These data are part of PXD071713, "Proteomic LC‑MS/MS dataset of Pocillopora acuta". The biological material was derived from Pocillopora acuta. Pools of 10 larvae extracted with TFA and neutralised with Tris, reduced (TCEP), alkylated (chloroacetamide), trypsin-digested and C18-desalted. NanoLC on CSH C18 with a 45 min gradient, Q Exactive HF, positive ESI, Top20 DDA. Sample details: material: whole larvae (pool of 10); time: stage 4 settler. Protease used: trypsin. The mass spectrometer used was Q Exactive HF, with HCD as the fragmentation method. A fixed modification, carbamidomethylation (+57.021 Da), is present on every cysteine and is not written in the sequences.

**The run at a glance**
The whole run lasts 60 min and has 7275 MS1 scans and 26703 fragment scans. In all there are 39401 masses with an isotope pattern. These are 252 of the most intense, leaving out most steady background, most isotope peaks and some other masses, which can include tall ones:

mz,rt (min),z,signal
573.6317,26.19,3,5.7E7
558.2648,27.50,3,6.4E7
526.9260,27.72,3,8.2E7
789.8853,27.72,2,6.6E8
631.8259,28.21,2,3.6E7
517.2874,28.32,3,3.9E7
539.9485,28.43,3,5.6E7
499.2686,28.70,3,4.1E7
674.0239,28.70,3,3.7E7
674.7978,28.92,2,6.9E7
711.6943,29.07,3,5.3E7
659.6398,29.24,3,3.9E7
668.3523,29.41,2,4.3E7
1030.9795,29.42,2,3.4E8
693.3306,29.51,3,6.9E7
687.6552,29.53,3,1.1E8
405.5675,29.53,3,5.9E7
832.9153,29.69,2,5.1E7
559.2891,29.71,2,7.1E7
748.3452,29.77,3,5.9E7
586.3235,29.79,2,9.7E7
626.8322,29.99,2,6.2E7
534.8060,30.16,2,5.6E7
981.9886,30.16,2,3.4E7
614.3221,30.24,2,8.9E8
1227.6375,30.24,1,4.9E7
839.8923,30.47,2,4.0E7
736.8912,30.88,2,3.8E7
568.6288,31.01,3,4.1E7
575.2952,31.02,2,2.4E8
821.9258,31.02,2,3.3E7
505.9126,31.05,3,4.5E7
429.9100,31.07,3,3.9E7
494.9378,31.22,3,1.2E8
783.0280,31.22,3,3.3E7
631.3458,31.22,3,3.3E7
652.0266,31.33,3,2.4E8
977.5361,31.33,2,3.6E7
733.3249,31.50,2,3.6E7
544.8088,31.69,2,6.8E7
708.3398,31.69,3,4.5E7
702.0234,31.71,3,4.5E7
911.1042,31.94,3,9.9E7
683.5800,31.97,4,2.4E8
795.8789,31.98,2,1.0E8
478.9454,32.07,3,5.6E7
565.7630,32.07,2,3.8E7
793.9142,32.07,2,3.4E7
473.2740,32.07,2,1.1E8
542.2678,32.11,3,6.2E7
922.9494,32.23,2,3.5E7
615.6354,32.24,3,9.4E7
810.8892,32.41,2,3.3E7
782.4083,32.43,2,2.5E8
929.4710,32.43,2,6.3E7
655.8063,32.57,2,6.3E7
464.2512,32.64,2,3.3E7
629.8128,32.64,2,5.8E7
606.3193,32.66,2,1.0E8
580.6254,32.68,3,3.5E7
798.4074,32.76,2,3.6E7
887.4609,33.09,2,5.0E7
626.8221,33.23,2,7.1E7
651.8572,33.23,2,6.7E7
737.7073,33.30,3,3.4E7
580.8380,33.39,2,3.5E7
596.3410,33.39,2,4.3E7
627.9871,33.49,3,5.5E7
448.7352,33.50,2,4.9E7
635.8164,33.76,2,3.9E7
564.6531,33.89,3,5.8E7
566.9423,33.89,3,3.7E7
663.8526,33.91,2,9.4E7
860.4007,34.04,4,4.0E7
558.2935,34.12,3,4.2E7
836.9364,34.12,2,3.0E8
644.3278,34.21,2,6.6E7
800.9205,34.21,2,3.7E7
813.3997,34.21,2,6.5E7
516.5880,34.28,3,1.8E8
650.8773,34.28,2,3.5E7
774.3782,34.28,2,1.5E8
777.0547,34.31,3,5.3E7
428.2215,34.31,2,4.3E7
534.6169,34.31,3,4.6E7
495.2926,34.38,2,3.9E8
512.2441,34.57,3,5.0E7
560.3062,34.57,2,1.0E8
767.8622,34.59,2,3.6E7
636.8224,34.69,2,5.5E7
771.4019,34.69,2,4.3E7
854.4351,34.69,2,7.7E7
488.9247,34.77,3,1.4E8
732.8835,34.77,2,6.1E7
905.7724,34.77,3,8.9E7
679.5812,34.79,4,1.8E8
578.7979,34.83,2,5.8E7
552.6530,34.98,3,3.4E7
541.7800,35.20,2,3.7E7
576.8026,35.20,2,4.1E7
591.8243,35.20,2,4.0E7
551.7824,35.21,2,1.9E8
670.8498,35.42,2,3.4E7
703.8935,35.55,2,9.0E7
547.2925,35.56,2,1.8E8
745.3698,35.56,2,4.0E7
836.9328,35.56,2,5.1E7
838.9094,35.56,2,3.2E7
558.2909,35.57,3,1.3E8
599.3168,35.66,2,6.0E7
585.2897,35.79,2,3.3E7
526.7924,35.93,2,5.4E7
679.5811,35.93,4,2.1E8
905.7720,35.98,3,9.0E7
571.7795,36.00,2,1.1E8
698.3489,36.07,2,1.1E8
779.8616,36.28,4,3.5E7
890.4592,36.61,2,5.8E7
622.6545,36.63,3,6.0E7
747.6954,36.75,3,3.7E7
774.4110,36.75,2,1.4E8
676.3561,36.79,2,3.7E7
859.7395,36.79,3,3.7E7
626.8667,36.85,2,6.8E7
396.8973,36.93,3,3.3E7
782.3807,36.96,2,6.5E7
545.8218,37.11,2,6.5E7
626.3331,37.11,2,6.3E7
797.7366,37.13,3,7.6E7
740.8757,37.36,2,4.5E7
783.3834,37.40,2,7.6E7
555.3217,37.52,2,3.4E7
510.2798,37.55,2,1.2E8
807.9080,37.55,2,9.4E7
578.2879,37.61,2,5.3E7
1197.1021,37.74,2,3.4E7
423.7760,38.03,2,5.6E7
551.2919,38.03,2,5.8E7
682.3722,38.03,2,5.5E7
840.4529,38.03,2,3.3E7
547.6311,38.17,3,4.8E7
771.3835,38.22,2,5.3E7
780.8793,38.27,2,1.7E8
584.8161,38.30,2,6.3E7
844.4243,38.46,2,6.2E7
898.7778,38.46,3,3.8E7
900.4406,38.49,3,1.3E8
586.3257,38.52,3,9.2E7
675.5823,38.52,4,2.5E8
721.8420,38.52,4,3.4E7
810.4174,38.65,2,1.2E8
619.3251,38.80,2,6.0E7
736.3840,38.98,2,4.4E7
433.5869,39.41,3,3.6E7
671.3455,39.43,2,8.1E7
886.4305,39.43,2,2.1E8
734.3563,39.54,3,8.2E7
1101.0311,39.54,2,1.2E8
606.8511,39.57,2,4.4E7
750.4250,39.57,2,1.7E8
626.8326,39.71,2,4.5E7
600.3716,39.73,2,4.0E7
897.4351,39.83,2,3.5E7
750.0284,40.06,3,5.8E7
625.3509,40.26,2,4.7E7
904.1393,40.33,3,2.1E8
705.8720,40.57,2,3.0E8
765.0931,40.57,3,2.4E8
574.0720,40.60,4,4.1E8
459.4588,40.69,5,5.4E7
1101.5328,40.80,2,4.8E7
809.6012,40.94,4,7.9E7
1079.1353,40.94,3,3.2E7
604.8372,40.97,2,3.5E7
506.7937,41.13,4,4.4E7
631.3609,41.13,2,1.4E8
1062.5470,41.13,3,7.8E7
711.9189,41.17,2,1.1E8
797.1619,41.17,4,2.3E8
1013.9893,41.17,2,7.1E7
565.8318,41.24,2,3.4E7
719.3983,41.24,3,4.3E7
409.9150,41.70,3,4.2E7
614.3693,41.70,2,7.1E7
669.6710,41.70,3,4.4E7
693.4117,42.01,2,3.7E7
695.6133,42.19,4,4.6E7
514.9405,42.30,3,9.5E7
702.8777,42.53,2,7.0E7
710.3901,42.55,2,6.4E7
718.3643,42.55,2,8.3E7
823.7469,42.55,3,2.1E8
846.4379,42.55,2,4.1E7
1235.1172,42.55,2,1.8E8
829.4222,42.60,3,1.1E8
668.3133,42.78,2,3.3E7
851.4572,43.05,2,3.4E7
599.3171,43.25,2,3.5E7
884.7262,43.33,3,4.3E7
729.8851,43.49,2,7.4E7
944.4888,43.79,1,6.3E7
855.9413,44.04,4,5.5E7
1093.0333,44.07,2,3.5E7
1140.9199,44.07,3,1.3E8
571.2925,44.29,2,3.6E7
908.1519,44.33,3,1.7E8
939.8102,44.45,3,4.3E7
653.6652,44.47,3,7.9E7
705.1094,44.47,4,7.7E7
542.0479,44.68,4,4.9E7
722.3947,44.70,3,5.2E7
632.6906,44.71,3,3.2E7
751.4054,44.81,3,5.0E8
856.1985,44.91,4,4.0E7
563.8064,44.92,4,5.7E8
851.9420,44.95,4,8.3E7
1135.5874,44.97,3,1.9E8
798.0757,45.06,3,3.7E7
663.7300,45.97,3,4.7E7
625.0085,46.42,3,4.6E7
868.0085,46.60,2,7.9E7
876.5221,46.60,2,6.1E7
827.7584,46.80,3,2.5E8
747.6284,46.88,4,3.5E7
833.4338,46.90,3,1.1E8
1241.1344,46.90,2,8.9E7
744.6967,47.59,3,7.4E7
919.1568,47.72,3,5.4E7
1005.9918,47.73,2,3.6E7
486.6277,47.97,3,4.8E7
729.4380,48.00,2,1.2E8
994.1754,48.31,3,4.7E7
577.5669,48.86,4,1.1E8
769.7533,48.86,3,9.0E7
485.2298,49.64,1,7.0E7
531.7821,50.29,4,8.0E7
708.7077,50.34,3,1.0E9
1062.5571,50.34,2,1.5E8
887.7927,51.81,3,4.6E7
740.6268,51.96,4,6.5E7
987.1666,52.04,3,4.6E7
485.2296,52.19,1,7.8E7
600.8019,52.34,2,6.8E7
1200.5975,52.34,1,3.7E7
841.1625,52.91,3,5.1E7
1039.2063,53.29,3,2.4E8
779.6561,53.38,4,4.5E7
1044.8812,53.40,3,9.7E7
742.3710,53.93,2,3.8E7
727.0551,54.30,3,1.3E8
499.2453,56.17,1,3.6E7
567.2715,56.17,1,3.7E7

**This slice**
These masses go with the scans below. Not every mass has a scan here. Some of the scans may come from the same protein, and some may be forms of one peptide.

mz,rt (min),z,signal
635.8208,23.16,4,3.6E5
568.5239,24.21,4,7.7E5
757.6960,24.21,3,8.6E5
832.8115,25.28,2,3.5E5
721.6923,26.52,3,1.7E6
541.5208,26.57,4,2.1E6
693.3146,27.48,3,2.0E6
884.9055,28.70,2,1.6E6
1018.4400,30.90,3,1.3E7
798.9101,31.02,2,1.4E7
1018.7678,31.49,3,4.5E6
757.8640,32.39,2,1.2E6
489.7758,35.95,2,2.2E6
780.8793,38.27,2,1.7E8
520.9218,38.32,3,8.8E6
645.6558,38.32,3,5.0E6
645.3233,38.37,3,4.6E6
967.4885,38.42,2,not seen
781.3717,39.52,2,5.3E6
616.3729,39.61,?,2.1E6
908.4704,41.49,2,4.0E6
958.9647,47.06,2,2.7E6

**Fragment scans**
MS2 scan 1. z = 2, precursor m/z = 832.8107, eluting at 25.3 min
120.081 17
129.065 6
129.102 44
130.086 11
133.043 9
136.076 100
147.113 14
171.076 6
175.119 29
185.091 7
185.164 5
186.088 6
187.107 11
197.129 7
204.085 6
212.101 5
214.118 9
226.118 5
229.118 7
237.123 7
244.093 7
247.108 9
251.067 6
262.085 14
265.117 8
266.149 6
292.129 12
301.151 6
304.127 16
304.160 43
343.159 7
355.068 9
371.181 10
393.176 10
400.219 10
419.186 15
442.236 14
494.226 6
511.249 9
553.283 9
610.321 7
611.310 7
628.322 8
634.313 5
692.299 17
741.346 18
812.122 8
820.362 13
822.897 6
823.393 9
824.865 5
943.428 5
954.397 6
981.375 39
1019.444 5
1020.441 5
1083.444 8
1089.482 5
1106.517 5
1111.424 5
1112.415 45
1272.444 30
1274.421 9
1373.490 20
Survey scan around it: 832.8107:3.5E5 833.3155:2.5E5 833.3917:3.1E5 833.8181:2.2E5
Peaks accounted for:
immonium Y	136.08
y8	1112.42
y2	304.16
y7	981.38
y9	1272.44
y1	175.12
y10	1373.49
y5	692.30
y3	419.19
internal TC	262.09
b3	292.13
b4	393.18
immonium C(cam)	133.04
internal YT-18	247.11
internal YT	265.12
internal ID	229.12
internal YT-28	237.12
b2	129.07
Possible peptides:
  GAYTCMCQ(deam)CIDER [99%]

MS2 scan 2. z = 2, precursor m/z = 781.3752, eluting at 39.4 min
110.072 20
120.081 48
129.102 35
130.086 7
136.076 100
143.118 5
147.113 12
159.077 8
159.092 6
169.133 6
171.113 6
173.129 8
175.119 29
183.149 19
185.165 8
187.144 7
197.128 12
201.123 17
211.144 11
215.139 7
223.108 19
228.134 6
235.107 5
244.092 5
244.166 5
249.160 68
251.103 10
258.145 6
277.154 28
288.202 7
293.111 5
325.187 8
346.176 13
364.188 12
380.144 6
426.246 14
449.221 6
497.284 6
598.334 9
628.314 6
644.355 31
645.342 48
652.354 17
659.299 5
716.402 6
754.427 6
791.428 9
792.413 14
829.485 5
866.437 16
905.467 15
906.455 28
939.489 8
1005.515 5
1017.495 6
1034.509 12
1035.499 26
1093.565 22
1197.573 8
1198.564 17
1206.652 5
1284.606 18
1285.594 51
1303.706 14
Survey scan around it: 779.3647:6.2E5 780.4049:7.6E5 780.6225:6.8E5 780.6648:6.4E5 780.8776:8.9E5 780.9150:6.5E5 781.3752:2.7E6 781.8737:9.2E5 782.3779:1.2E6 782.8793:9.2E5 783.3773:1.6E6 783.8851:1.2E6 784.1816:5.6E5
Peaks accounted for: no ion series assigned
Possible peptides: unassigned

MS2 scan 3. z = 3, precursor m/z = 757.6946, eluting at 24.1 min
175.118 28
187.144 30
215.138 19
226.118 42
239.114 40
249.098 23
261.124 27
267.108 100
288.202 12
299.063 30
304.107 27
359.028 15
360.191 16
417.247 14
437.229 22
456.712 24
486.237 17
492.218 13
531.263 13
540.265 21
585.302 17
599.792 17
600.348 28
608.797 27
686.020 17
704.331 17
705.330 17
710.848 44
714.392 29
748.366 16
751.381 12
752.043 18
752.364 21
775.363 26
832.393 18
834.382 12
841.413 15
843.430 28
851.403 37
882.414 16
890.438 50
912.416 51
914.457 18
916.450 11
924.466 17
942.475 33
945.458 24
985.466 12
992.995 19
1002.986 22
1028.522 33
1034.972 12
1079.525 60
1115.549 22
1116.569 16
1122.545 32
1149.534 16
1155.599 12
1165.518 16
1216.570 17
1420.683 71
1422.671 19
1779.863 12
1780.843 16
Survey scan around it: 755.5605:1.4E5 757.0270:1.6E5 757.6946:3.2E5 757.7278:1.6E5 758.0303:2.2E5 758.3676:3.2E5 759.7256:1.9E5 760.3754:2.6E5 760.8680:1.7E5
Peaks accounted for:
b2	267.11
y12	1420.68
y7	912.42
y15^2	890.44
y12^2	710.85
internal PQ	226.12
a2	239.11
b7	851.40
y9	1122.55
y1	175.12
internal PY	261.12
y6	775.36
y16-18^2	945.46
y7^2	456.71
b2-18	249.10
y17^2	1002.99
internal PQPYV	585.30
internal PQPY	486.24
b10	1149.53
internal PYV	360.19
y3	417.25
b4	492.22
y13-18^2	751.38
y15	1779.86
b7-17	834.38
Possible peptides:
  HEPQPYVPSNPIHENDIER [90%]

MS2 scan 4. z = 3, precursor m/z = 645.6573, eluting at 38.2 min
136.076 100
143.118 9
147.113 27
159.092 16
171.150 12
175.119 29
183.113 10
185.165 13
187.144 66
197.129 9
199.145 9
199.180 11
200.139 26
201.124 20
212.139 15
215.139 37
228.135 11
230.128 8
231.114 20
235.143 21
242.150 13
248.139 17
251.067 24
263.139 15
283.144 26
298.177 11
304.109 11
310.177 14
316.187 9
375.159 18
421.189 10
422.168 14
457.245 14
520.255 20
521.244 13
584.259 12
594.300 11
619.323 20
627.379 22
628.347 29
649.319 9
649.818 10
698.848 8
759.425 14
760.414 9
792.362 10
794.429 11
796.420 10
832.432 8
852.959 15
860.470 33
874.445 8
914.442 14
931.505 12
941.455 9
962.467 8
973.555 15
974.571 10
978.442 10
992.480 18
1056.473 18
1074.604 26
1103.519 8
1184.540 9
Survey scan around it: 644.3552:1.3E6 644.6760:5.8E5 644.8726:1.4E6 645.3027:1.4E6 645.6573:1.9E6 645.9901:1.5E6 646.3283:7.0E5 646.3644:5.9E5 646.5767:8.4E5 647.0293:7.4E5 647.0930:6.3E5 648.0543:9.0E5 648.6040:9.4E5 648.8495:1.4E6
Peaks accounted for:
immonium Y	136.08
b7-18	860.47
y1	147.11
b5-18	619.32
b4-18	520.26
y8	1056.47
y8-64	992.48
a2	248.14
b3-17	422.17
y2	310.18
y3	457.25
b4-17	521.24
y9-17^2	584.26
y4	594.30
y6	794.43
b3-18	421.19
y10^2 isotope	649.82
y7	941.46
y10^2	649.32
y9	1184.54
y11^2	698.85
Possible peptides:
  QFYVVLQDM(ox)SLHFYK via the M+1 peak [99%]

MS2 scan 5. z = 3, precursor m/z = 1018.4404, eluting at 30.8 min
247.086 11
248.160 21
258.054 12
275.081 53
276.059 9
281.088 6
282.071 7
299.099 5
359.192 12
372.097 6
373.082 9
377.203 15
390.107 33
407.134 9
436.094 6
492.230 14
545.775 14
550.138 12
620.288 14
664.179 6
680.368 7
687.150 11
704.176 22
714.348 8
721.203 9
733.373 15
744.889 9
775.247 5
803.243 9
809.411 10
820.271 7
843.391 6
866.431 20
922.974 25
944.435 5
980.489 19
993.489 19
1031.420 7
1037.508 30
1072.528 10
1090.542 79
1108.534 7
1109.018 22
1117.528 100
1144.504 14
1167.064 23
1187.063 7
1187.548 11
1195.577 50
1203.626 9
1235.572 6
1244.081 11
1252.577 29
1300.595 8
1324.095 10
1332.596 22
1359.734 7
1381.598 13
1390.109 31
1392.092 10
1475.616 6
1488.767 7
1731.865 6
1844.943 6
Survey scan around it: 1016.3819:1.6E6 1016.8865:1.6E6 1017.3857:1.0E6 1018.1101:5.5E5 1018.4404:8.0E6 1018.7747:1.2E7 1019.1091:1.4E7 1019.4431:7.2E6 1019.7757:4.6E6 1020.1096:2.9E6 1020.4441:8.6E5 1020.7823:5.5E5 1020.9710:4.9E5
Peaks accounted for:
y18^2	1117.53
y9	1090.54
b2	275.08
y20^2	1195.58
b3	390.11
y23^2	1390.11
y17^2	1037.51
y15^2	922.97
y19^2	1167.06
b6-17	704.18
y18-17^2	1109.02
y22^2	1332.60
y2	248.16
y14^2	866.43
y8	993.49
y16^2	980.49
y6	733.37
y3	377.20
y4	492.23
y9^2	545.78
y5	620.29
y23-17^2	1381.60
b4	550.14
y3-18	359.19
b2-17	258.05
a2	247.09
y21-17^2	1244.08
y9-18	1072.53
y13^2	809.41
y22-17^2	1324.10
y12^2	744.89
b7-17	803.24
b3-17	373.08
y10	1203.63
b6	721.20
internal PPYLQD	714.35
b7	820.27
y11	1359.73
y20-17^2	1187.06
y12	1488.77
y11^2	680.37
y15	1844.94
y14	1731.87
b3-18	372.10
b5	664.18
internal CDC	436.09
Possible peptides:
  NCDCNGVCNDLNEERLPPYLQDETK [99%]

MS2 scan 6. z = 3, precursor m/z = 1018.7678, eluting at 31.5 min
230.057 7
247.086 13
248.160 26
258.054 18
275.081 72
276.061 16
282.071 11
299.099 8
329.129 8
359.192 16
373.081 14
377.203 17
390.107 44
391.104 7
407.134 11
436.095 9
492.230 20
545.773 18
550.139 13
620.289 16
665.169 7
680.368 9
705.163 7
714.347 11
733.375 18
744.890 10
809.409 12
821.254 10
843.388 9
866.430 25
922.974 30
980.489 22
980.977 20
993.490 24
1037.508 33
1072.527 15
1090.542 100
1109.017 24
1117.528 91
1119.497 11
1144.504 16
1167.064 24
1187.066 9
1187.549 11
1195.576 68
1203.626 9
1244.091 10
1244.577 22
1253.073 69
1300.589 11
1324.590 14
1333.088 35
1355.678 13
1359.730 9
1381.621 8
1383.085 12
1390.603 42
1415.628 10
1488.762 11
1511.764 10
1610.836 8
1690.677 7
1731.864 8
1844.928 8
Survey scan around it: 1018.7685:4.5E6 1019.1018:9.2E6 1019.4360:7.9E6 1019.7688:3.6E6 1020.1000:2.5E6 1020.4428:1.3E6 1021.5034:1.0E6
Against scan 5, the neutral mass is about 0.98 Da heavier. The peaks in common include scan 5's y14^2, y15, y15^2, y16^2, y17^2, y18^2, y19^2 and y20^2. Moved by the same mass, divided by the ion's charge: that scan's b5 to 665.17, b7 to 821.25, y22^2 to 1333.09, y23^2 to 1390.60.
Peaks accounted for:
y9	1090.54
y18^2	1117.53
b2	275.08
y21^2	1253.07
y20^2	1195.58
b3	390.11
y23^2	1390.60
y22^2	1333.09
y17^2	1037.51
y15^2	922.97
y2	248.16
y14^2	866.43
y19^2	1167.06
y8	993.49
y18-17^2	1109.02
y16^2	980.49
y21-17^2	1244.58
y4	492.23
y9^2	545.77
b2-17	258.05
y6	733.38
y3	377.20
y5	620.29
y3-18	359.19
y9-18	1072.53
y22-17^2	1324.59
b3-17	373.08
b4	550.14
a2	247.09
y13^2	809.41
internal PPYLQD	714.35
y12	1488.76
y12^2	744.89
y21-18^2	1244.09
b7	821.25
y20-17^2	1187.07
y11^2	680.37
internal CDC	436.10
y10	1203.63
y11	1359.73
y14	1731.86
y15	1844.93
y23-18^2	1381.62
b5	665.17
b6-17	705.16
Possible peptides:
  NCDCN(deam)GVCNDLNEERLPPYLQDETK [99%]

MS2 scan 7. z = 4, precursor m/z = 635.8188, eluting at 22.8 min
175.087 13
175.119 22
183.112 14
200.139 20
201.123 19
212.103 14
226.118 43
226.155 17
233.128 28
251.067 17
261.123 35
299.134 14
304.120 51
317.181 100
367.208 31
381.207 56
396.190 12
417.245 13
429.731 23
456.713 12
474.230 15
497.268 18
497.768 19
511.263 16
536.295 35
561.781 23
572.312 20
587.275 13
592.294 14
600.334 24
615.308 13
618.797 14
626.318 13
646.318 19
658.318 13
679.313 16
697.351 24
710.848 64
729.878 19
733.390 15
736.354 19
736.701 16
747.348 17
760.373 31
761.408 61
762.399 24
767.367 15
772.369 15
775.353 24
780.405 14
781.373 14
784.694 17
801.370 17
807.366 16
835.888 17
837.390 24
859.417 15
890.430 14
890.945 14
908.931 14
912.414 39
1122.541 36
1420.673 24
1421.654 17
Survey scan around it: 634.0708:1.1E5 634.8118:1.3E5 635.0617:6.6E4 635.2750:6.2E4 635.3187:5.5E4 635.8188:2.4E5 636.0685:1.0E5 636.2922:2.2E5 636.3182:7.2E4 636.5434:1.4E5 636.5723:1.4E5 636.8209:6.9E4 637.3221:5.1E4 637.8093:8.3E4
Relative to scan 3, the neutral mass is about 269.18 Da heavier. Shared peaks include that scan's y3, y6, y7, y7^2, y9, y12, y12^2 and y15^2. Moved by the same mass: that scan's b2 to 536.30 (b4 here), b4 to 761.41 (b6 here).
Peaks accounted for:
b5^2	317.18
y12^2	710.85
b6	761.41
b6^2	381.21
internal PQ	226.12
y7	912.41
y9	1122.54
b4	536.30
internal PY	261.12
y13^2	760.37
internal PY-28	233.13
y6	775.35
y12	1420.67
b7^2	429.73
y9^2	561.78
y1	175.12
y5	646.32
b8^2	511.26
y12^3	474.23
internal NP	212.10
y10^2	618.80
internal PSN	299.13
y15^2	890.43
y3	417.25
internal PYVPSN	658.32
internal PSNP	396.19
y7^2	456.71
Possible peptides:
  LRHEPQPYVPSNPIHENDIER [99%]

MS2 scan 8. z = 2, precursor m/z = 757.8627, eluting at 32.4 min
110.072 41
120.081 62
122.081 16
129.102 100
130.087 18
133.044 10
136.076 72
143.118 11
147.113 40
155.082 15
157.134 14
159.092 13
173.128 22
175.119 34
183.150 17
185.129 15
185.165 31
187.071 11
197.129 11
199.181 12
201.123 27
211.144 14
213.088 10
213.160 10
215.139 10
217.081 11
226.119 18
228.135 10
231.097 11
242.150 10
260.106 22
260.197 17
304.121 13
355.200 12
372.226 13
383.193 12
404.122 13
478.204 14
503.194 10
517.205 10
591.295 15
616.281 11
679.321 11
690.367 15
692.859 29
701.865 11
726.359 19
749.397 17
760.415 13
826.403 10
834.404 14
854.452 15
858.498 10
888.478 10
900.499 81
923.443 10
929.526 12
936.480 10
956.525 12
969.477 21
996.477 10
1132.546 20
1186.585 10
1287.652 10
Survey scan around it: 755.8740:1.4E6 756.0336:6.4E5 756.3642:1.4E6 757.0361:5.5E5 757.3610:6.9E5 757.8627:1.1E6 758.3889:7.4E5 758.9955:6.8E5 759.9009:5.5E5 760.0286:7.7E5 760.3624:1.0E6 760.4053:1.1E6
Peaks accounted for:
immonium Y	136.08
immonium F	120.08
y1	175.12
y7	969.48
y8	1132.55
y5	726.36
a2	155.08
y6	854.45
b4	383.19
a4	355.20
Possible peptides:
  (pyro)-QATVYDKFQFER [90%]

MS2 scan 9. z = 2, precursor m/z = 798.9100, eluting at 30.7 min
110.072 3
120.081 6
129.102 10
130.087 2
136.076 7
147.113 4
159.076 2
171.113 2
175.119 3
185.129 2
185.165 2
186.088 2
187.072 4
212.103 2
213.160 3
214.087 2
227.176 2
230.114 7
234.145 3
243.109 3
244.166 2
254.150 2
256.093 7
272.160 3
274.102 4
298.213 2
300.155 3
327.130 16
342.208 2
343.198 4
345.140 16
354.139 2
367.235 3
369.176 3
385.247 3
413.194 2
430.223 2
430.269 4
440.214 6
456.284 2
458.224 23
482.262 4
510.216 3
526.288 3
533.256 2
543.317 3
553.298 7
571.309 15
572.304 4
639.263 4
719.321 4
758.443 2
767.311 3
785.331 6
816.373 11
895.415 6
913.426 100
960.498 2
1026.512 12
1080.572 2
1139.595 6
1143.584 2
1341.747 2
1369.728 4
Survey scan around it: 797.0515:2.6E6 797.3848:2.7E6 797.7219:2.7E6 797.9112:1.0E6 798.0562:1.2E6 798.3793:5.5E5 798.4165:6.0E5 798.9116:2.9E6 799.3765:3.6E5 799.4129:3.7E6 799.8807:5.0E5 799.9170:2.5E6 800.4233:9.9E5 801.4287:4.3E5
Peaks accounted for:
y8	913.43
b5	458.22
b4-18	327.13
b4	345.14
b6	571.31
y9	1026.51
y7	816.37
y1-18	129.10
internal ASA	230.11
b6-18	553.30
b3-18	256.09
y8-18	895.42
y10	1139.60
b5-18	440.21
y1	147.11
y6	719.32
internal PPGEEE	639.26
b2	187.07
internal ASAI	343.20
b3	274.10
a6	543.32
internal SAI	272.16
internal PPGEE	510.22
internal SAIL	385.25
a2	159.08
internal ASA-18	212.10
internal SAI-18	254.15
internal IL	227.18
internal AI	185.13
y1-17	130.09
y4	533.26
internal AIL	298.21
Possible peptides:
  DASAILLPPGEEEQK [99%]

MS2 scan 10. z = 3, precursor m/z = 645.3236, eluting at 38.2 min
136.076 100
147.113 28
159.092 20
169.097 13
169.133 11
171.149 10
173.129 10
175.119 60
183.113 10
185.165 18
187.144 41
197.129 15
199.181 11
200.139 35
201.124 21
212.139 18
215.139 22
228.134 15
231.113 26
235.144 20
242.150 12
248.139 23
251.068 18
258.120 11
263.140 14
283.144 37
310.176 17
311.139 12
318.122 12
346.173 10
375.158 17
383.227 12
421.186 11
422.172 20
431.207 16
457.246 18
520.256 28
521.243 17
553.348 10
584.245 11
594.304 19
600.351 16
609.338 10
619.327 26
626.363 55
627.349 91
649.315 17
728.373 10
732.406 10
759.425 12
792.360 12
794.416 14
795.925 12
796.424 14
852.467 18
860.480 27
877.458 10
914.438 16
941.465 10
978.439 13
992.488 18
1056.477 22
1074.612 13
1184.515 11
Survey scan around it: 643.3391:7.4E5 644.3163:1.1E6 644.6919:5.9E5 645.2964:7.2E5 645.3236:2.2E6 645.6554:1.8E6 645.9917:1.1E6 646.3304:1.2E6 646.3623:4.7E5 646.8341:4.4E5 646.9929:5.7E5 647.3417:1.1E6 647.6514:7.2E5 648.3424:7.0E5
Peaks accounted for:
immonium Y	136.08
y1	147.11
b4-18	520.26
b5-18	619.33
a2	248.14
y8	1056.48
b3-17	422.17
y4	594.30
y8-64	992.49
y3	457.25
y10^2	649.32
b4-17	521.24
y2	310.18
y6	794.42
b3-18	421.19
b2-18	258.12
b6-18	732.41
y7-64	877.46
y7	941.47
Possible peptides:
  QFYVVLQDM(ox)SLHFYK [99%]

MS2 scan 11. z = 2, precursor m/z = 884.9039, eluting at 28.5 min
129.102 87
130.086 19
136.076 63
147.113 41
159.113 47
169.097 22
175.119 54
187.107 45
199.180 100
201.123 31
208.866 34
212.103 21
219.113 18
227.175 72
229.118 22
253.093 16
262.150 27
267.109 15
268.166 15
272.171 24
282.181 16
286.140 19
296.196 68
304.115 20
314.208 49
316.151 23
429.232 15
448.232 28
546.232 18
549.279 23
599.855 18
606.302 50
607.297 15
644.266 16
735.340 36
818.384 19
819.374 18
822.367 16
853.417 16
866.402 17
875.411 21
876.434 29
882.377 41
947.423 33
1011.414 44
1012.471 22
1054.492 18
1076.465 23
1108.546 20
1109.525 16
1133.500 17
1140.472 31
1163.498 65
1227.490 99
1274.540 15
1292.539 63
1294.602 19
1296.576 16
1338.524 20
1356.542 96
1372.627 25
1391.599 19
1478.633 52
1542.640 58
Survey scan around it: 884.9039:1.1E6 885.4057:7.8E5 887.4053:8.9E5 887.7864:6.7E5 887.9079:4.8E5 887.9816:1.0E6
Peaks accounted for:
a2	199.18
y10	1227.49
y11	1356.54
b2	227.18
b3-18	296.20
b10	1163.50
y11-64	1292.54
y13	1542.64
y1	175.12
y13-64	1478.63
y5	606.30
b3	314.21
internal SV-28	159.11
internal SV	187.11
y8	1011.41
y7	882.38
y6	735.34
y8-64	947.42
internal LS	201.12
y9	1140.47
y3	448.23
y2	262.15
y4	549.28
internal SVE	316.15
y9-64	1076.47
internal SV-18	169.10
internal VE	229.12
y11-18	1338.52
y7-64	818.38
y12-64	1391.60
y14-18^2	819.37
internal LSVE	429.23
Possible peptides:
  LLSVESEEM(ox)EGTWSR [99%]

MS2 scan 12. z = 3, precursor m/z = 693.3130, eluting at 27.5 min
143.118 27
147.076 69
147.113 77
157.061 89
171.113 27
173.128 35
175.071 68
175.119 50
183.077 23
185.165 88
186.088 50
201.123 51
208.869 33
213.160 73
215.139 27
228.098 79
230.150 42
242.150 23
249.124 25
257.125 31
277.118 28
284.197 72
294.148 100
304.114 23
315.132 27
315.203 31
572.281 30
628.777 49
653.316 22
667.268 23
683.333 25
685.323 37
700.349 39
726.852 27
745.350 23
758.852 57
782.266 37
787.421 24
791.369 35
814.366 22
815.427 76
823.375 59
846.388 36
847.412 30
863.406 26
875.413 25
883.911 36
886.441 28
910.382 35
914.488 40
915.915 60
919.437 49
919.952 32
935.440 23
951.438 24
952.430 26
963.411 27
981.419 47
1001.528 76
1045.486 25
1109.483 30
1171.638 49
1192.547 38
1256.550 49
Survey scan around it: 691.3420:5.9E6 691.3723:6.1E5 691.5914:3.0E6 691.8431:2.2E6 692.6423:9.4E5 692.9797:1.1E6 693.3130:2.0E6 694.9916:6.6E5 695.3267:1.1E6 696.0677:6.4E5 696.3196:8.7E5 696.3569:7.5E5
Peaks accounted for:
y2	294.15
b2-18	157.06
b3-18	228.10
y1	147.11
a2	147.08
b2	175.07
y15^2	915.92
y13^2	823.38
y12^2	758.85
y10^2	628.78
y16-64^2	919.44
y10	1256.55
y8	981.42
y2-64	230.15
y10-64	1192.55
y11^2	685.32
y7-64	846.39
y15-64^2	883.91
y7	910.38
internal AGQ	257.13
y9	1109.48
internal GQE	315.13
y8-18	963.41
y12-64^2	726.85
y9-64	1045.49
y16^2	951.44
y11-64^2	653.32
y13-18^2	814.37
Possible peptides:
  SSAGQEFLFQAKDEEDM(ox)K via the M+2 peak [99%]

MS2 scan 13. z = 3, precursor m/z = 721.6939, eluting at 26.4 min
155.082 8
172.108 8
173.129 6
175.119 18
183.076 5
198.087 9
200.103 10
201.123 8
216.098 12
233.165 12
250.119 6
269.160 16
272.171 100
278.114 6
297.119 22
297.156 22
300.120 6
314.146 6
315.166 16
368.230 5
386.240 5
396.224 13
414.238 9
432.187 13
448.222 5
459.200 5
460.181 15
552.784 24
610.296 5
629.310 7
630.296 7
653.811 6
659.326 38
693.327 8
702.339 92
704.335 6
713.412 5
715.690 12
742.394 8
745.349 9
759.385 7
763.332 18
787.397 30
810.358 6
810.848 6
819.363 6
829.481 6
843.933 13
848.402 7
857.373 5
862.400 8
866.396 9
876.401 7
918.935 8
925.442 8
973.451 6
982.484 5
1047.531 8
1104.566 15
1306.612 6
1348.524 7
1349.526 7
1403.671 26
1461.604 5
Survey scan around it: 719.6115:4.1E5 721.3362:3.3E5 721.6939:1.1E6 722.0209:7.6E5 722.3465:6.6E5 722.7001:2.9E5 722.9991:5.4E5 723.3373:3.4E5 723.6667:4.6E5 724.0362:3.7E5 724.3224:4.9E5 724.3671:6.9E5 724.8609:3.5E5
Peaks accounted for:
y12^2	702.34
y5	659.33
y14^2	787.40
y12	1403.67
y9^2	552.78
b3-17	297.12
y1	175.12
y9	1104.57
b4-17	460.18
y15^2	843.93
prec-18^3	715.69
b2	200.10
a2	172.11
y12-18^2	693.33
internal GP	155.08
b7-18	742.39
y8	1047.53
b6-18	629.31
b3	314.15
internal PSD	300.12
y11^2	653.81
internal NY-28	250.12
y11	1306.61
internal NY	278.11
b2-17	183.08
b4-18	459.20
y17^2	982.48
y10^2	610.30
internal NYLG	448.22
Possible peptides:
  QANYLGIPSDGPYKPSHYR [99%]

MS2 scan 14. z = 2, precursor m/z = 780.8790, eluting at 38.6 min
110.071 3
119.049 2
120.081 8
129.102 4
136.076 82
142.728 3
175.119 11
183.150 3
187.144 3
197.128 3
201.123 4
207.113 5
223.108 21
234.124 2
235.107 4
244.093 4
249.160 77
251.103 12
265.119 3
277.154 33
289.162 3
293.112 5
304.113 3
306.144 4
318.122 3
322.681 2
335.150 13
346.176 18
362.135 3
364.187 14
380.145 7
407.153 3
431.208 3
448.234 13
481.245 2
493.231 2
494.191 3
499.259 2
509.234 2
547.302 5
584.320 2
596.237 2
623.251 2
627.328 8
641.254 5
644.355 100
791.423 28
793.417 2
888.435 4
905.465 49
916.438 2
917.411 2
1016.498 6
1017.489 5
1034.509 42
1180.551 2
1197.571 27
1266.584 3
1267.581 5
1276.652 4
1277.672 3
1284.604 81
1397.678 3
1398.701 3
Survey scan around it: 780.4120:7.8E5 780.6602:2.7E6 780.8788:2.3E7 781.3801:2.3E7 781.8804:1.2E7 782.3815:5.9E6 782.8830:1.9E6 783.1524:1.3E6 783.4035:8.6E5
Peaks accounted for:
y5	644.36
immonium Y	136.08
y10	1284.60
a2	249.16
y7	905.47
y8	1034.51
b2	277.15
y6	791.42
y9	1197.57
internal SY-28	223.11
b3-18	346.18
b3	364.19
y3	448.23
y2	335.15
internal SY	251.10
y1	175.12
y5-17	627.33
immonium F	120.08
internal SYE	380.15
y8-18	1016.50
internal YE	293.11
y4	547.30
y8-17	1017.49
y10-17	1267.58
y7-17	888.44
internal EN	244.09
internal LS	201.12
internal PV	197.13
y10-18	1266.58
internal YE-28	265.12
internal SYE-18	362.14
internal YEN	407.15
y3-17	431.21
y2-17	318.12
y11	1397.68
internal SYEN	494.19
y9-17	1180.55
internal LSYE	493.23
b7	917.41
Possible peptides:
  YLSYENFPVLCR [99%]

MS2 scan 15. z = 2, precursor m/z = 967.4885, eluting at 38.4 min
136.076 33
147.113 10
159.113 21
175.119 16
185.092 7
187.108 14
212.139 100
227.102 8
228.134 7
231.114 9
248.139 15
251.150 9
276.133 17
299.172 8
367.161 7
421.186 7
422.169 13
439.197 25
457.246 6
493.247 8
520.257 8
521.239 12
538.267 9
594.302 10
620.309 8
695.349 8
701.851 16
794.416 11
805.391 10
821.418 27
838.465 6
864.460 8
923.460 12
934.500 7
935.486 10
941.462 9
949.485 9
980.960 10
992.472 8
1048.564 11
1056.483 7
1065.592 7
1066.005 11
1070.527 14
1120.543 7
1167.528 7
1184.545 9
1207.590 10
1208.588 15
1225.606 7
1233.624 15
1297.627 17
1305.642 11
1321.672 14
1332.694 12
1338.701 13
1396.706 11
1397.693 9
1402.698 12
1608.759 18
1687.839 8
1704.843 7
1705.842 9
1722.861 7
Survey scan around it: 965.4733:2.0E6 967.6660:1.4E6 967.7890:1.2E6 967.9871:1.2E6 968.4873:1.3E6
The same neutral mass as scan 10, at another charge and at about the same time. Recurring here: scan 10's y1, y3, y4, y6, y7 and y8.
Peaks accounted for:
immonium Y	136.08
y13-17^2	821.42
b3	439.20
y10	1297.63
b2	276.13
y10-64	1233.62
a2	248.14
b3-17	422.17
b4-17	521.24
y11-64	1332.69
y7-18	923.46
y6	794.42
y11	1396.71
y1	147.11
y4	594.30
prec-64^2	935.49
y9	1184.55
b4	538.27
y7	941.46
b4-18	520.26
b5-17	620.31
b3-18	421.19
y9-64	1120.54
y8	1056.48
y9-17	1167.53
y3	457.25
Possible peptides:
  QFYVVLQDM(ox)SLHFYK [90%]

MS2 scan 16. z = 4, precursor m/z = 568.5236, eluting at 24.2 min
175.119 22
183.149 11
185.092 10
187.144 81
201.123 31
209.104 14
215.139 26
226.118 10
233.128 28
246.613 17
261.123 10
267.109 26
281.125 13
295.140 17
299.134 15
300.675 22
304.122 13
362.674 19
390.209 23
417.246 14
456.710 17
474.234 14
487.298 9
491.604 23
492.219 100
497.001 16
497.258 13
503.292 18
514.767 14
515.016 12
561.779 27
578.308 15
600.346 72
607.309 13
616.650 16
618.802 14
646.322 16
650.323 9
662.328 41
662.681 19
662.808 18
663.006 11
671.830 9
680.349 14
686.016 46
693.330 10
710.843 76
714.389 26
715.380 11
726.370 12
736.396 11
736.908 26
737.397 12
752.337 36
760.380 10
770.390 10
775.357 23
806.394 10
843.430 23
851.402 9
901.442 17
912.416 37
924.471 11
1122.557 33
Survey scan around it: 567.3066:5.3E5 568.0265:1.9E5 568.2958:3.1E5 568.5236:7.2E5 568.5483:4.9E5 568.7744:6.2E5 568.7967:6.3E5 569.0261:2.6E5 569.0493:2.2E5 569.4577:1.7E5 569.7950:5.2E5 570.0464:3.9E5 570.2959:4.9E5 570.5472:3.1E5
The same neutral mass as scan 3, at another charge and at about the same time. The peaks in common include that scan's b7, y1, y3, y6, y7, y7^2, y9 and y12^2.
Peaks accounted for:
b4	492.22
y12^2	710.84
y11^2	662.33
y7	912.42
b6	752.34
y9	1122.56
internal PY-28	233.13
y9^2	561.78
b2	267.11
y6	775.36
y1	175.12
b5^2	295.14
b4^2	246.61
y7^2	456.71
y5	646.32
internal PSN	299.13
y12^3	474.23
b12^2	680.35
y10^2	618.80
y3	417.25
internal PSN-18	281.13
y13^2	760.38
internal PY	261.12
internal PQ	226.12
internal PS	185.09
b7	851.40
b12-17^2	671.83
Possible peptides:
  HEPQPYVPSNPIHENDIER [99%]

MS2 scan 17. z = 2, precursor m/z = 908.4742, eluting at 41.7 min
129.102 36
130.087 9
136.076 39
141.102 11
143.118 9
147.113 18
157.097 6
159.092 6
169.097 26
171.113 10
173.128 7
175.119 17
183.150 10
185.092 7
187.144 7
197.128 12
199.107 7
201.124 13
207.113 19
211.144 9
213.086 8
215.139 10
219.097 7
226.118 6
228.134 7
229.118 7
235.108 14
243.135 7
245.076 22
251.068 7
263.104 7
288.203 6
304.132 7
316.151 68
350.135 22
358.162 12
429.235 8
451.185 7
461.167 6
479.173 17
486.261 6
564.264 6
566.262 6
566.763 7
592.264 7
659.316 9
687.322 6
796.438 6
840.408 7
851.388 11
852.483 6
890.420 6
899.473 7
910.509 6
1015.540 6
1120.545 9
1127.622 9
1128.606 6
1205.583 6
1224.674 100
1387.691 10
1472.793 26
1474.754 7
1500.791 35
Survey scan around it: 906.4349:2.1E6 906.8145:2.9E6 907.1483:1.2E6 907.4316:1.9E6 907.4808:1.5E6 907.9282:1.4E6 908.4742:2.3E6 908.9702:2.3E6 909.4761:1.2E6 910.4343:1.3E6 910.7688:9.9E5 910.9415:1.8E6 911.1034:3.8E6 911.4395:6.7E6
Peaks accounted for:
y11	1224.67
y3	316.15
b13	1500.79
internal PA	169.10
a13	1472.79
internal DE	245.08
b3	350.14
a2	207.11
b4	479.17
b2	235.11
internal DEL	358.16
internal PV	197.13
internal PA-28	141.10
b12	1387.69
internal VA	171.11
internal LP-28	183.15
internal EL-28	215.14
internal VA-28	143.12
internal LP	211.14
b9	1120.55
y10	1127.62
y4	429.24
internal EL	243.14
b5	592.26
y2	219.10
a4	451.19
internal FD	263.10
a5	564.26
b4-18	461.17
Possible peptides:
  SFDELPFQRPVALPAE [99%]

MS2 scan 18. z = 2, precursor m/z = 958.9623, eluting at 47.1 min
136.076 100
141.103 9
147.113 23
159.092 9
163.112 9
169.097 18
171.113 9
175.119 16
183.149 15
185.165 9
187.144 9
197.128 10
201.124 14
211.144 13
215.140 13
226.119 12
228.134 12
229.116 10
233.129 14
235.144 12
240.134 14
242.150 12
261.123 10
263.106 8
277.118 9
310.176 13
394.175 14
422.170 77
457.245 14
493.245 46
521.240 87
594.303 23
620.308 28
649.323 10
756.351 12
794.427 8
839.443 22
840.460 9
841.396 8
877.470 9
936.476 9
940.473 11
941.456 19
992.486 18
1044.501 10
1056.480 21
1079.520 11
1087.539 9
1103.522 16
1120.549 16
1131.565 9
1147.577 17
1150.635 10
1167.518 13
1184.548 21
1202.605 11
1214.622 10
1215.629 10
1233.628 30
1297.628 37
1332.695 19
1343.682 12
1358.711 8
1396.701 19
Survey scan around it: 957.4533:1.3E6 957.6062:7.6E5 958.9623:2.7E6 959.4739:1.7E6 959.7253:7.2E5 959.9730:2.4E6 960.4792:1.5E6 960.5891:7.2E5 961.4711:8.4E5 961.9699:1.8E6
Against scan 10, this peptide measures about 17.04 Da lighter. The peaks in common include that scan's y1, y2, y3, y4, y6, y7, y8 and y10^2.
Peaks accounted for:
immonium Y	136.08
b4	521.24
b3	422.17
a4	493.25
y10	1297.63
y10-64	1233.63
b5	620.31
y1	147.11
y4	594.30
y9	1184.55
y8	1056.48
y11-64	1332.70
y11	1396.70
y7	941.46
y8-64	992.49
y9-64	1120.55
a3	394.18
y3	457.25
internal SL	201.12
y9-17	1167.52
y2	310.18
internal LQ	242.15
y10^2	649.32
y6	794.43
Possible peptides:
  (pyro)-QFYVVLQDM(ox)SLHFYK [99%]

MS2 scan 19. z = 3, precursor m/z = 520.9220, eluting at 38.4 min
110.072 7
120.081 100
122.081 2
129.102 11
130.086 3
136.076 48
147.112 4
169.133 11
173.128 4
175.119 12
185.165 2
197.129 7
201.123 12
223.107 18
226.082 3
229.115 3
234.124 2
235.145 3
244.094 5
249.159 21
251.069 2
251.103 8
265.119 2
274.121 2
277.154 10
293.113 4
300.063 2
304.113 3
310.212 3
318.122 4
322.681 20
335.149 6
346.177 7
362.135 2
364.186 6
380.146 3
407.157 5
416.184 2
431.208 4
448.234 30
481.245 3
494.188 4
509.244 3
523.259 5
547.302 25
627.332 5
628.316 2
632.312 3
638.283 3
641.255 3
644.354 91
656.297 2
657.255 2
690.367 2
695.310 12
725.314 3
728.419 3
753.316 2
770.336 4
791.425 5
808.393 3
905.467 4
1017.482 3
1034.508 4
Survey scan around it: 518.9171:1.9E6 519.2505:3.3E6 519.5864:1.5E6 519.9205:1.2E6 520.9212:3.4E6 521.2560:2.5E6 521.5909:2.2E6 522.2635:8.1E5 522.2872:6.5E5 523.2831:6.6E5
The same neutral mass as scan 14, at another charge and at about the same time. Recurring here: scan 14's y1, y2, y3, y4, y5, y6, y7 and y8.
Peaks accounted for:
immonium F	120.08
y5	644.35
immonium Y	136.08
y3	448.23
y4	547.30
a2	249.16
y5^2	322.68
internal SY-28	223.11
y1	175.12
internal LS	201.12
internal PV-28	169.13
b2	277.15
internal SY	251.10
internal PV	197.13
b3-18	346.18
y2	335.15
b3	364.19
internal YEN	407.16
internal EN	244.09
y6	791.43
y5-17	627.33
internal LS-28	173.13
y7	905.47
internal SYEN	494.19
y2-17	318.12
y8	1034.51
y3-17	431.21
b6	770.34
internal YE	293.11
b5-18	638.28
internal SYE	380.15
y8-17	1017.48
internal EN-18	226.08
internal PVL	310.21
b4-18	509.24
internal SYE-18	362.14
internal LC	274.12
b6-17	753.32
internal YE-28	265.12
b5	656.30
Possible peptides:
  YLSYENFPVLCR [99%]

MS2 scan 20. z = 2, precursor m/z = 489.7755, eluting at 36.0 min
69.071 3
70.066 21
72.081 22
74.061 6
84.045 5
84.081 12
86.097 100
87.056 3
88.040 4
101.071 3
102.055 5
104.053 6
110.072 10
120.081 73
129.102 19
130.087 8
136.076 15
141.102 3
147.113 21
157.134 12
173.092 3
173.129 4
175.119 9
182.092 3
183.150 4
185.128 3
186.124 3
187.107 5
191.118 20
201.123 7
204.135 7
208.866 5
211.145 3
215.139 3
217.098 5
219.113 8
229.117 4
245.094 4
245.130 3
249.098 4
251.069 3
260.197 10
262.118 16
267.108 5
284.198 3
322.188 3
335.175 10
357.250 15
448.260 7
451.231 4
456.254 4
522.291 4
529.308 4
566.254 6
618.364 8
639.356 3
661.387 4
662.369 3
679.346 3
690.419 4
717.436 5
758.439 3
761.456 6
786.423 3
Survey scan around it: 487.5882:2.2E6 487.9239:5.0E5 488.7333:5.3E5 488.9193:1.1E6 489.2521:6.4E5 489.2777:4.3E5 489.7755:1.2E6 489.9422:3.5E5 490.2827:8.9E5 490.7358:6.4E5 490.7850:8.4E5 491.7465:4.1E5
Peaks accounted for:
immonium L/I	86.10
immonium F	120.08
immonium V	72.08
y1	147.11
y1-18	129.10
b2	262.12
immonium K-17	84.08
y3	335.18
y1-17	130.09
y6	618.36
y2	204.14
y4	448.26
immonium M	104.05
y7	717.44
y2-17	187.11
b2-17	245.09
internal IM	245.13
internal GII	284.20
immonium N	87.06
y2-18	186.12
Possible peptides:
  FNVGIIMGK [99%]

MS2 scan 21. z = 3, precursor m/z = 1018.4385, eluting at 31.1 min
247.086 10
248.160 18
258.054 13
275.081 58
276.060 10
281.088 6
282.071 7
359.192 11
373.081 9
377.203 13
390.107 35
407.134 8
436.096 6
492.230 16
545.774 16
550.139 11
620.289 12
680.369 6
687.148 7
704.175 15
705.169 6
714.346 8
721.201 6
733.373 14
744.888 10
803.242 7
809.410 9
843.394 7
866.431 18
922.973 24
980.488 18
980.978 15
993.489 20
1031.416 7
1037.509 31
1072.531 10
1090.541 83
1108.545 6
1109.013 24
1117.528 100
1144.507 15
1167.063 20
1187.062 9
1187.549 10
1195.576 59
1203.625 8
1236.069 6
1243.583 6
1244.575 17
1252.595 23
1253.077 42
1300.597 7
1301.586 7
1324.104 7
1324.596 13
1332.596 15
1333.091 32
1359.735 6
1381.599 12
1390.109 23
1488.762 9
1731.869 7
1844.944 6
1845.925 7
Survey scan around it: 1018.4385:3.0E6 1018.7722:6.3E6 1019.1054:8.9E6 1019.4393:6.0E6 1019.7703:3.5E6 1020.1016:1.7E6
Same precursor as scan 5 and at about the same time. Recurring here: that scan's y15^2, y16^2, y17^2, y18^2, y19^2, y20^2, y22^2 and y23^2.
Peaks accounted for:
y18^2	1117.53
y9	1090.54
y20^2	1195.58
b2	275.08
b3	390.11
y22^2 isotope	1333.09
y17^2	1037.51
y18-17^2	1109.01
y15^2	922.97
y23^2	1390.11
y21^2	1252.60
y19^2	1167.06
y8	993.49
y2	248.16
y16^2	980.49
y14^2	866.43
y9^2	545.77
y4	492.23
y22^2	1332.60
b6-17	704.18
y6	733.37
y22-17^2 isotope	1324.60
b2-17	258.05
y3	377.20
y5	620.29
y23-17^2	1381.60
b4	550.14
y3-18	359.19
y12^2	744.89
y9-18	1072.53
a2	247.09
y20-17^2	1187.06
b3-17	373.08
y12	1488.76
y13^2	809.41
y10	1203.63
internal PPYLQD	714.35
y22-17^2	1324.10
b7-17	803.24
y14	1731.87
internal CDC	436.10
y15	1844.94
y11	1359.74
y11^2	680.37
y21-18^2	1243.58
b6	721.20
Possible peptides:
  NCDCNGVCNDLNEERLPPYLQDETK [99%]

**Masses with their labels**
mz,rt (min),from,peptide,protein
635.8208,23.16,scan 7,LRHEPQPYVPSNPIHENDIER,START domain-containing protein (A0A3M6U9X6)
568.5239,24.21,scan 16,HEPQPYVPSNPIHENDIER,START domain-containing protein (A0A3M6U9X6)
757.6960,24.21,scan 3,HEPQPYVPSNPIHENDIER,START domain-containing protein (A0A3M6U9X6)
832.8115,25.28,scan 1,GAYTCMCQ(deam)CIDER,Uncharacterized protein (A0A3M6U960)
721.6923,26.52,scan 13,QANYLGIPSDGPYKPSHYR,Adenosylhomocysteinase (A0A3M6V2N5)
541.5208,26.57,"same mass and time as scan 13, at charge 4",QANYLGIPSDGPYKPSHYR,Adenosylhomocysteinase (A0A3M6V2N5)
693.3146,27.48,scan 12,SSAGQEFLFQAKDEEDM(ox)K via the M+2 peak,Spectrin beta chain (A0AAU9X0S5)
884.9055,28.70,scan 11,LLSVESEEM(ox)EGTWSR,START domain-containing protein (A0A3M6U9X6)
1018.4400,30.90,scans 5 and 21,NCDCNGVCNDLNEERLPPYLQDETK,Uncharacterized protein (A0A3M6U960)
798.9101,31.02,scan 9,DASAILLPPGEEEQK,Uncharacterized protein (A0A3M6U960)
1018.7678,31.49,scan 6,NCDCN(deam)GVCNDLNEERLPPYLQDETK,Uncharacterized protein (A0A3M6U960)
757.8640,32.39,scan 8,(pyro)-QATVYDKFQFER,Probable glutamine--tRNA ligase (A0AAU9X4Y1)
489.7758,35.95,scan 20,FNVGIIMGK,Probable glutamine--tRNA ligase (A0AAU9X4Y1)
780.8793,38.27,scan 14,YLSYENFPVLCR,Uncharacterized protein (A0A3M6U960)
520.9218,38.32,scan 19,YLSYENFPVLCR,Uncharacterized protein (A0A3M6U960)
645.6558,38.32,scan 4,QFYVVLQDM(ox)SLHFYK via the M+1 peak,Spectrin beta chain (A0AAU9X0S5)
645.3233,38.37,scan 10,QFYVVLQDM(ox)SLHFYK,Spectrin beta chain (A0AAU9X0S5)
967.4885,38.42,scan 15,QFYVVLQDM(ox)SLHFYK,Spectrin beta chain (A0AAU9X0S5)
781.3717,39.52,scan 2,unknown,-
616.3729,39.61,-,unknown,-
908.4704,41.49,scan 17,SFDELPFQRPVALPAE,Uncharacterized protein (A0A3M6U960)
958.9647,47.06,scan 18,(pyro)-QFYVVLQDM(ox)SLHFYK,Spectrin beta chain (A0AAU9X0S5)

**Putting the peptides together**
- Scans 1, 5, 6, 9, 14, 17, 19 and 21: 5 peptides of Uncharacterized protein (pdam_00002945, A0A3M6U960, Pocillopora damicornis). These scans cover residues 59-110 and 144-172 of its 187 residues.
- Scans 3, 7, 11 and 16: 3 peptides of START domain-containing protein (pdam_00010421, A0A3M6U9X6, Pocillopora damicornis). These scans cover residues 15-50 of its 266 residues.
- Scans 4, 10, 12, 15 and 18: 2 peptides of Spectrin beta chain (PMEA_00014507, A0AAU9X0S5, Pocillopora meandrina). These scans cover residues 2272-2286 and 2325-2342 of its 2393 residues.
- Scans 8 and 20: 2 peptides of Probable glutamine--tRNA ligase (PMEA_00017795, A0AAU9X4Y1, Pocillopora meandrina). These scans cover residues 172-180 and 762-773 of its 803 residues.